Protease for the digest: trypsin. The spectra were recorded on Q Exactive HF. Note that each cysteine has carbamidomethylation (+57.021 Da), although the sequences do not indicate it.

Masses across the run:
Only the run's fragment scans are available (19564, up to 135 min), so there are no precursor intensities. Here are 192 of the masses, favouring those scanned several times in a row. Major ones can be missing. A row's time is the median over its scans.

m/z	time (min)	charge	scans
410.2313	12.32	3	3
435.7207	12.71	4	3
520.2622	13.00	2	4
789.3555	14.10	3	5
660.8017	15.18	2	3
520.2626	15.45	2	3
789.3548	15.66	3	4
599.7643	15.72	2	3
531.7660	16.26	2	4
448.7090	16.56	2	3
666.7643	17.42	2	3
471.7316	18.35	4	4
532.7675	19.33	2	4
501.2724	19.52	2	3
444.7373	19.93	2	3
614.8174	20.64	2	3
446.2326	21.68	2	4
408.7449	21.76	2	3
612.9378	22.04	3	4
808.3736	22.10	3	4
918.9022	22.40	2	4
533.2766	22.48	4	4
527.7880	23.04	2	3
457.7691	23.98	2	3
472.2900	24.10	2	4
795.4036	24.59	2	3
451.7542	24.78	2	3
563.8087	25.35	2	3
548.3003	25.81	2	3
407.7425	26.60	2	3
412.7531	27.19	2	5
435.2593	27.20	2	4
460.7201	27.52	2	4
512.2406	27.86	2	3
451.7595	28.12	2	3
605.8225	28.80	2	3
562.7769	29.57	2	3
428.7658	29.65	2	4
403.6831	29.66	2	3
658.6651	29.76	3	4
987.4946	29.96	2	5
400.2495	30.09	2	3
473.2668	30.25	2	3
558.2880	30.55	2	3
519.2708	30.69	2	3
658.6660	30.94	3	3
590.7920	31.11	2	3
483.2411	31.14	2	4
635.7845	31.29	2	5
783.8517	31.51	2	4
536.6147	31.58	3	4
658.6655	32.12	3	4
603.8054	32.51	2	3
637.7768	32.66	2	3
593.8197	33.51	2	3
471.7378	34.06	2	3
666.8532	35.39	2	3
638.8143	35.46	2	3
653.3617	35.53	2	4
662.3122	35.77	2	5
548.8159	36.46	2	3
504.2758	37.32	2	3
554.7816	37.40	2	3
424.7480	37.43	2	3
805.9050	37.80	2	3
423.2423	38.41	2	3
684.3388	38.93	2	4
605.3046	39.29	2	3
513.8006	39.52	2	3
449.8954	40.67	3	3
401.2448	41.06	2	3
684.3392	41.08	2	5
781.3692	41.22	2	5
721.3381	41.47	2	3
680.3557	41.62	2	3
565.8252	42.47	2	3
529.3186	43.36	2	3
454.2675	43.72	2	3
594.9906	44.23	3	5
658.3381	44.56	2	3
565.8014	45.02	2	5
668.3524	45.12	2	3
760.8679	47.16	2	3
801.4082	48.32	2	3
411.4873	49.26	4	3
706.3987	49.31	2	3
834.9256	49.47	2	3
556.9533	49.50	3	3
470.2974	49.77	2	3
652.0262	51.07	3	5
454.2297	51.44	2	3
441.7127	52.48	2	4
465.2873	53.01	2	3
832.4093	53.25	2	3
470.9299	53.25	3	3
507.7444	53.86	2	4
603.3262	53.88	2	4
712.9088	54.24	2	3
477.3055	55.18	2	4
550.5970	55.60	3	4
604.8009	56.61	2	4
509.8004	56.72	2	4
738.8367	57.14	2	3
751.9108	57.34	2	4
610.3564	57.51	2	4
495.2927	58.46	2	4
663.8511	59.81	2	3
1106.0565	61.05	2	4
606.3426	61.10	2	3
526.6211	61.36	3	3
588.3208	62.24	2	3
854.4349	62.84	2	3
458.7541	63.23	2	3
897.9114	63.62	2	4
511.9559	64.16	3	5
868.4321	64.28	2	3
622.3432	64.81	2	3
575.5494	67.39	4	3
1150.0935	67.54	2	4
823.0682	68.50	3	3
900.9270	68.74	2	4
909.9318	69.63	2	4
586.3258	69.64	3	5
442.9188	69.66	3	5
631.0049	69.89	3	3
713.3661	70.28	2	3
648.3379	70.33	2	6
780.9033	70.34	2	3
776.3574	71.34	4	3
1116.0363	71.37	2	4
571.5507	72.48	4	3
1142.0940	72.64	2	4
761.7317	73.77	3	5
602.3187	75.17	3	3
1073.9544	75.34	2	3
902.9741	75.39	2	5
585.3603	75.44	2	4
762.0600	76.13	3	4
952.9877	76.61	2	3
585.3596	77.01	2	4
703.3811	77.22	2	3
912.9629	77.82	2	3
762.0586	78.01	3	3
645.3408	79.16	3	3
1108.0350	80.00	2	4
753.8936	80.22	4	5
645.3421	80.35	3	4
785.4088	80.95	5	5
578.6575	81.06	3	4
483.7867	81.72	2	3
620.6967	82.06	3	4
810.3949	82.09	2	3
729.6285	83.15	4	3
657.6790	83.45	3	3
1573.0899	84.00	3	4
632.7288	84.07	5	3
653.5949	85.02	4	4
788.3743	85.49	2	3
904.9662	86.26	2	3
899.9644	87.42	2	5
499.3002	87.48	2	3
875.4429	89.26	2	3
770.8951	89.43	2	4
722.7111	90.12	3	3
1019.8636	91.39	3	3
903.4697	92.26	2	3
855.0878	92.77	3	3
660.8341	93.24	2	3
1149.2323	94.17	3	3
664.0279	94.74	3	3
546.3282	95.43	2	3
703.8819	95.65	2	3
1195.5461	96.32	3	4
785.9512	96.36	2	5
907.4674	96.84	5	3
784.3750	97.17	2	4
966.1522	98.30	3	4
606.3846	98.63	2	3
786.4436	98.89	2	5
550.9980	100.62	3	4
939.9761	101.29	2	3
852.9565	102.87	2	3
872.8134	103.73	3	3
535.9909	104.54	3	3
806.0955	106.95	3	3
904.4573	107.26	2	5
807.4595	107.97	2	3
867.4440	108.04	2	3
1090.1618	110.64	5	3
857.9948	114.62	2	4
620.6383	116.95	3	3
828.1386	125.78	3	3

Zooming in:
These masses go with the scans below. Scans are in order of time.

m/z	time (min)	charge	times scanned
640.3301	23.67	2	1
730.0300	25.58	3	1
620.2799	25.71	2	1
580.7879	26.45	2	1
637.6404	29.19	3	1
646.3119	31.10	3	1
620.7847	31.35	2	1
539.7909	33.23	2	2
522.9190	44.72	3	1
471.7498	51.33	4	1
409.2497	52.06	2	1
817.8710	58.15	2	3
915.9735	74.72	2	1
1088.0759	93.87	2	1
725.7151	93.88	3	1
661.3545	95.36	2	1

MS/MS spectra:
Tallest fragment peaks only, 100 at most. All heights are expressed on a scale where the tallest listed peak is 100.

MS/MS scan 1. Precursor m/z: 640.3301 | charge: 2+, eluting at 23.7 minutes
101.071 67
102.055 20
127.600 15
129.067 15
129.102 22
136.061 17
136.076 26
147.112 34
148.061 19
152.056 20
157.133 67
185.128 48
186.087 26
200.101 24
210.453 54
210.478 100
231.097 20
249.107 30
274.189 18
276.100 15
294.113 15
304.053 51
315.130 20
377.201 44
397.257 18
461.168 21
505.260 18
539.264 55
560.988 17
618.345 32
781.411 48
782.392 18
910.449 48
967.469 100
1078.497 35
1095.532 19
Assigned peaks: 147.112 [y1] | 377.201 [y3] | 505.260 [y4] | 618.345 [y5] | 781.411 [y6] | 910.449 [y7] | 967.469 [y8] | 1095.532 [y9] | 185.128 [b2] | 129.102 [y1-18] | 1078.497 [y9-17] | 539.264 [y9-18^2] | 157.133 [a2] | 186.087 [int. QG] | 200.101 [int. AQ] | 231.097 [int. TE] | 315.130 [int. QGE] | 101.071 [imm(Q)] | 102.055 [imm(E)] | 136.076 [imm(Y)]
First choice: LAQGEYLQTEK - 0.99

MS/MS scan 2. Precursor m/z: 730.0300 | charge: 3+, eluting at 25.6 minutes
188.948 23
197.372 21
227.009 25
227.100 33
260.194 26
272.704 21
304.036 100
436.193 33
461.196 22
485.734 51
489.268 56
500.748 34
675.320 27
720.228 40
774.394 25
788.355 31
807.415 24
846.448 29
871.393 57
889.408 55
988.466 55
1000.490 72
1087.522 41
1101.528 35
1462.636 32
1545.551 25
Assigned peaks: 489.268 [y5] | 675.320 [y7] | 774.394 [y8] | 1000.490 [y10] | 500.748 [y10^2] | 1101.528 [y11] | 788.355 [b8] | 889.408 [b9] | 988.466 [b10] | 1087.522 [b11] | 871.393 [b9-18] | 436.193 [b9-18^2] | 485.734 [b10-18^2] | 227.100 [int. PE]
First choice: REESSAGATVVTPEVGEPSGTK - 0.90

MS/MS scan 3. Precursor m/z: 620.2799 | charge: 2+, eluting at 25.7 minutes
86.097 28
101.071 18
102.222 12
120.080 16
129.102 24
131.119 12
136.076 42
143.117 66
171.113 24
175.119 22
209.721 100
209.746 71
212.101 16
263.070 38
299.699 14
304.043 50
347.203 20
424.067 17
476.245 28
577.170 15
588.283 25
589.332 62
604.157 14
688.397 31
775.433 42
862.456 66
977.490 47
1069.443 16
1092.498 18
Assigned peaks: 175.119 [y1] | 347.203 [y3] | 476.245 [y4] | 589.332 [y5] | 688.397 [y6] | 775.433 [y7] | 862.456 [y8] | 977.490 [y9] | 263.070 [b2] | 588.283 [precursor-64^2] | 86.097 [imm(L/I)]
First choice: M(+15.99)DDSSVLEATR - 0.99

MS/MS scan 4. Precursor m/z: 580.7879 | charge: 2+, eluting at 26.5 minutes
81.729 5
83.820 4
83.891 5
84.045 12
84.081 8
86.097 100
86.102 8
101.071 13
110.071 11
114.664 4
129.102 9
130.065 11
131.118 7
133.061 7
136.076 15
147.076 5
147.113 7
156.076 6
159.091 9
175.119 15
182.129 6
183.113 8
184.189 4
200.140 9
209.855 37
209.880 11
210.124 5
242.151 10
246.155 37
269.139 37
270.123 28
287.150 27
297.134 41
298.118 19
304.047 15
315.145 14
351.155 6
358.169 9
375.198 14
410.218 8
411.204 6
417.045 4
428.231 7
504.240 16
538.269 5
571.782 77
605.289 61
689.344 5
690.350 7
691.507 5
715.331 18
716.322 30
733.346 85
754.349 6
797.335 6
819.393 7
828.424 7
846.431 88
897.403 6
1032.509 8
Assigned peaks: 175.119 [y1] | 246.155 [y2] | 375.198 [y3] | 504.240 [y4] | 605.289 [y5] | 733.346 [y6] | 846.431 [y7] | 1032.509 [y8] | 315.145 [b2] | 428.231 [b3] | 358.169 [y3-17] | 715.331 [y6-18] | 716.322 [y6-17] | 828.424 [y7-18] | 297.134 [b2-18] | 298.118 [b2-17] | 410.218 [b3-18] | 411.204 [b3-17] | 897.403 [b7-18] | 101.071 [a1] | 287.150 [a2] | 571.782 [precursor-18^2] | 242.151 [int. IQ] | 84.045 [imm(E-18)] | 86.097 [imm(L/I)] | 159.091 [imm(W)]
First choice: QWIQTEEAR - 0.99

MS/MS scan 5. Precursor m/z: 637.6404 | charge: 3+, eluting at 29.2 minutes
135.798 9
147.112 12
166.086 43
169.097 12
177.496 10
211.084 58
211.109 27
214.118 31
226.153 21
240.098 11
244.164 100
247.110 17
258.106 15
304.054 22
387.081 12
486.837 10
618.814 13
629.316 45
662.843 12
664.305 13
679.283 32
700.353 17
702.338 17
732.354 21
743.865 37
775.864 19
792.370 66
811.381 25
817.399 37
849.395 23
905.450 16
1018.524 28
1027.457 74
Assigned peaks: 147.112 [y1] | 244.164 [y2] | 732.354 [y12^2] | 775.864 [y13^2] | 849.395 [y14^2] | 214.118 [b2] | 226.153 [y2-18] | 700.353 [y12-64^2] | 743.865 [y13-64^2] | 817.399 [y14-64^2]
First choice: VNFSVEQM(+15.99)REIM(+15.99)GNPK - 0.90

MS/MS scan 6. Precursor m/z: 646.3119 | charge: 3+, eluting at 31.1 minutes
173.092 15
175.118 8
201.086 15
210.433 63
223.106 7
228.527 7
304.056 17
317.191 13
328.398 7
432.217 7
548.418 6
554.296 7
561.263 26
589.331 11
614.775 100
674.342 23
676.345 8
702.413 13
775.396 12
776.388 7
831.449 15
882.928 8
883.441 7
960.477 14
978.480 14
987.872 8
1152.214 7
Assigned peaks: 175.118 [y1] | 317.191 [y3] | 432.217 [y4] | 561.263 [y5] | 674.342 [y6] | 775.396 [y7] | 960.477 [y10] | 882.928 [y18^2] | 173.092 [b2]
First choice: ATPVDHGAVEGGATLEDAAR - 0.90

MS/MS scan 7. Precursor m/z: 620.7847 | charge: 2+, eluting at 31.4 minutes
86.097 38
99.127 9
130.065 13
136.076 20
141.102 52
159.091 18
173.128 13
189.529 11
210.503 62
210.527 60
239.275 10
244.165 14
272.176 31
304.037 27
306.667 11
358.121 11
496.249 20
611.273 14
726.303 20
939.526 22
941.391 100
Assigned peaks: 496.249 [y4] | 611.273 [y5] | 726.303 [y6] | 941.391 [y8] | 272.176 [a2] | 86.097 [imm(L/I)] | 136.076 [imm(Y)] | 159.091 [imm(W)]
First choice: LWSQDDYASR - 0.90

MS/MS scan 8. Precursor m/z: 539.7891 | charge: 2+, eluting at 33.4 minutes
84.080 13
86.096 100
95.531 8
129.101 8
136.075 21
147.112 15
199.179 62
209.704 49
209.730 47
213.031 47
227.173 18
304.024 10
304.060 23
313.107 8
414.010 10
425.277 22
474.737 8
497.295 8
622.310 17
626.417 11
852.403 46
Assigned peaks: no assignments
First choice: no confident match

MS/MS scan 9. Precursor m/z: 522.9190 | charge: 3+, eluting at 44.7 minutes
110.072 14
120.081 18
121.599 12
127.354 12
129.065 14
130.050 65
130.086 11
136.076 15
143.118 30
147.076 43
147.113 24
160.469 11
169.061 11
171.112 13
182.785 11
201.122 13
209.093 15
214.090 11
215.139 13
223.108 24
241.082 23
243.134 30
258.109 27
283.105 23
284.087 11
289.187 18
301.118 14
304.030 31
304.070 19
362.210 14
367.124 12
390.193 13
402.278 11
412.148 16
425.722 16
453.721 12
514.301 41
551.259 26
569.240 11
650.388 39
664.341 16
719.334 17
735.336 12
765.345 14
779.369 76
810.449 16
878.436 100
Assigned peaks: no assignments
First choice: unassigned

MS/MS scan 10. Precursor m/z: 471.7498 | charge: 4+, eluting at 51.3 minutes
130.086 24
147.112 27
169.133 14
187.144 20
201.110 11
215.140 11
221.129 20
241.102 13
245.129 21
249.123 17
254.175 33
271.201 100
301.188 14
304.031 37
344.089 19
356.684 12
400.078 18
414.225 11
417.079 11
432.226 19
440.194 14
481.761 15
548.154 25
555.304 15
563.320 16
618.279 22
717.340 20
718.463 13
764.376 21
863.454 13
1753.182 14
Assigned peaks: no assignments
First choice: unknown

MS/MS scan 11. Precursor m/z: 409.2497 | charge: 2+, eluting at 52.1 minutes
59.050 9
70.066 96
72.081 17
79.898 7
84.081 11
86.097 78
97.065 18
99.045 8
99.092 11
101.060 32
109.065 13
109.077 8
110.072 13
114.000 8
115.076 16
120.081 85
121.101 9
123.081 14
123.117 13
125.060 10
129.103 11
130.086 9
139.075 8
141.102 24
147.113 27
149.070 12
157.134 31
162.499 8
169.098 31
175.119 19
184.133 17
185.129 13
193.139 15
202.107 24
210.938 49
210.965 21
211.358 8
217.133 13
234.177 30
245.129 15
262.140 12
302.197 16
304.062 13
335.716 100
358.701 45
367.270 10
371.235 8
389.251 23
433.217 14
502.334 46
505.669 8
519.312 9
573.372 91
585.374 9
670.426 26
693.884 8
Assigned peaks: 175.119 [y1] | 389.251 [y3] | 502.334 [y4] | 573.372 [y5] | 670.426 [y6] | 335.716 [y6^2] | 245.129 [b2] | 217.133 [a2] | 141.102 [int. PA-28] | 157.134 [int. AL-28] | 169.098 [int. PA] | 185.129 [int. AL] | 70.066 [imm(P)] | 86.097 [imm(L/I)] | 120.081 [imm(F)]
First choice: FPALTIR - 0.98

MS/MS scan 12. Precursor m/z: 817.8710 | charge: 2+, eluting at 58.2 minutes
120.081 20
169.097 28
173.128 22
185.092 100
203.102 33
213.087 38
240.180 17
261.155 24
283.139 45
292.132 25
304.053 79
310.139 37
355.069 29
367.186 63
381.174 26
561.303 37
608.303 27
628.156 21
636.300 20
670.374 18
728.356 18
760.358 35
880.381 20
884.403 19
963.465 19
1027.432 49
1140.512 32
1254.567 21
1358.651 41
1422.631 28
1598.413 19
Assigned peaks: 261.155 [y2] | 636.300 [y5] | 880.381 [y7] | 1027.432 [y8] | 1140.512 [y9] | 1254.567 [y10] | 760.358 [y13^2] | 213.087 [b2] | 310.139 [b3] | 381.174 [b4] | 608.303 [b6] | 884.403 [b8] | 1358.651 [y12-64] | 728.356 [y13-64^2] | 292.132 [b3-18] | 185.092 [a2] | 169.097 [int. PA] | 283.139 [int. PAN] | 120.081 [imm(F)]
First choice: DPPANLFEDM(+15.99)DLNK - 0.99

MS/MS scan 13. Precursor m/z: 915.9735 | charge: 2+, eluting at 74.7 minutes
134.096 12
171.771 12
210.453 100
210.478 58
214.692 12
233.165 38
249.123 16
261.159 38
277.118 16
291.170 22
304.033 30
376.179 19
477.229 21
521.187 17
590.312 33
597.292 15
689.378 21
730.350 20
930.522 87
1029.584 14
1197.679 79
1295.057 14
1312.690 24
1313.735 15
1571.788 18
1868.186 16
Assigned peaks: no assignments
First choice: not identified

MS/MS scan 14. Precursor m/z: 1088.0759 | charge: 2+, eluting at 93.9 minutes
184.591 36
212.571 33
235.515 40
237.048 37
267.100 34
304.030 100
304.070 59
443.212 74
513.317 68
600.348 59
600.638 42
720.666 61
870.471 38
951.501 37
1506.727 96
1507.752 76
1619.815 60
Assigned peaks: 513.317 [y4] | 600.348 [y5] | 870.471 [y8] | 1506.727 [y14] | 1619.815 [y15] | 443.212 [b4]
First choice: EVVDILGSYLSEGNVSPLQR - 0.90

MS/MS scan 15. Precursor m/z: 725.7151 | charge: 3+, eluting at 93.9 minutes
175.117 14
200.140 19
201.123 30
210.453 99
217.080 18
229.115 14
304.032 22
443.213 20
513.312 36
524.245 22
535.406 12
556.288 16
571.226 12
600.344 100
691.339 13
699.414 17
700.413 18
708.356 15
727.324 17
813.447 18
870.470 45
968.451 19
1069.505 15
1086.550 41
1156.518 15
The same neutral mass as scan 14, at another charge and at about the same time. Recurring here: scan 14's b4, y4, y5 and y8.
Assigned peaks: 175.117 [y1] | 513.312 [y4] | 600.344 [y5] | 699.414 [y6] | 870.470 [y8] | 1086.550 [y10] | 229.115 [b2] | 443.213 [b4] | 556.288 [b5] | 813.447 [b8] | 201.123 [a2] | 217.080 [int. SE]
First choice: EVVDILGSYLSEGNVSPLQR - 0.99

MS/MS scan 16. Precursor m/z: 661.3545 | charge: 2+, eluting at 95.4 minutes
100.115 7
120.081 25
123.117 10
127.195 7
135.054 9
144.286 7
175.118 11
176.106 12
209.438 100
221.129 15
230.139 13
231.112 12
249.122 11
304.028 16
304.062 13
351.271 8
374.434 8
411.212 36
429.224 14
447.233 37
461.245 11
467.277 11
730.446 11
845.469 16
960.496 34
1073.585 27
Assigned peaks: 175.118 [y1] | 730.446 [y6] | 845.469 [y7] | 960.496 [y8] | 1073.585 [y9] | 249.122 [b2] | 231.112 [b2-18] | 221.129 [a2] | 120.081 [imm(F)]
First choice: FTLDDLETVLR - 0.99

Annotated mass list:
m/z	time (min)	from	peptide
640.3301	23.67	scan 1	LAQGEYLQTEK
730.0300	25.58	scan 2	REESSAGATVVTPEVGEPSGTK
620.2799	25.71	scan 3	M(+15.99)DDSSVLEATR
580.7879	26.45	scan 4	QWIQTEEAR
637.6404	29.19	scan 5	VNFSVEQM(+15.99)REIM(+15.99)GNPK
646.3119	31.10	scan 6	ATPVDHGAVEGGATLEDAAR
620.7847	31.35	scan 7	LWSQDDYASR
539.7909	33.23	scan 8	unlabelled
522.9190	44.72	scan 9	unlabelled
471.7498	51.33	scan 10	unlabelled
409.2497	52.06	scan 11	FPALTIR
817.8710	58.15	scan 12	DPPANLFEDM(+15.99)DLNK
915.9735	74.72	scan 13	unlabelled
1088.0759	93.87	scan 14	EVVDILGSYLSEGNVSPLQR
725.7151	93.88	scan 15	EVVDILGSYLSEGNVSPLQR
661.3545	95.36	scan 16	FTLDDLETVLR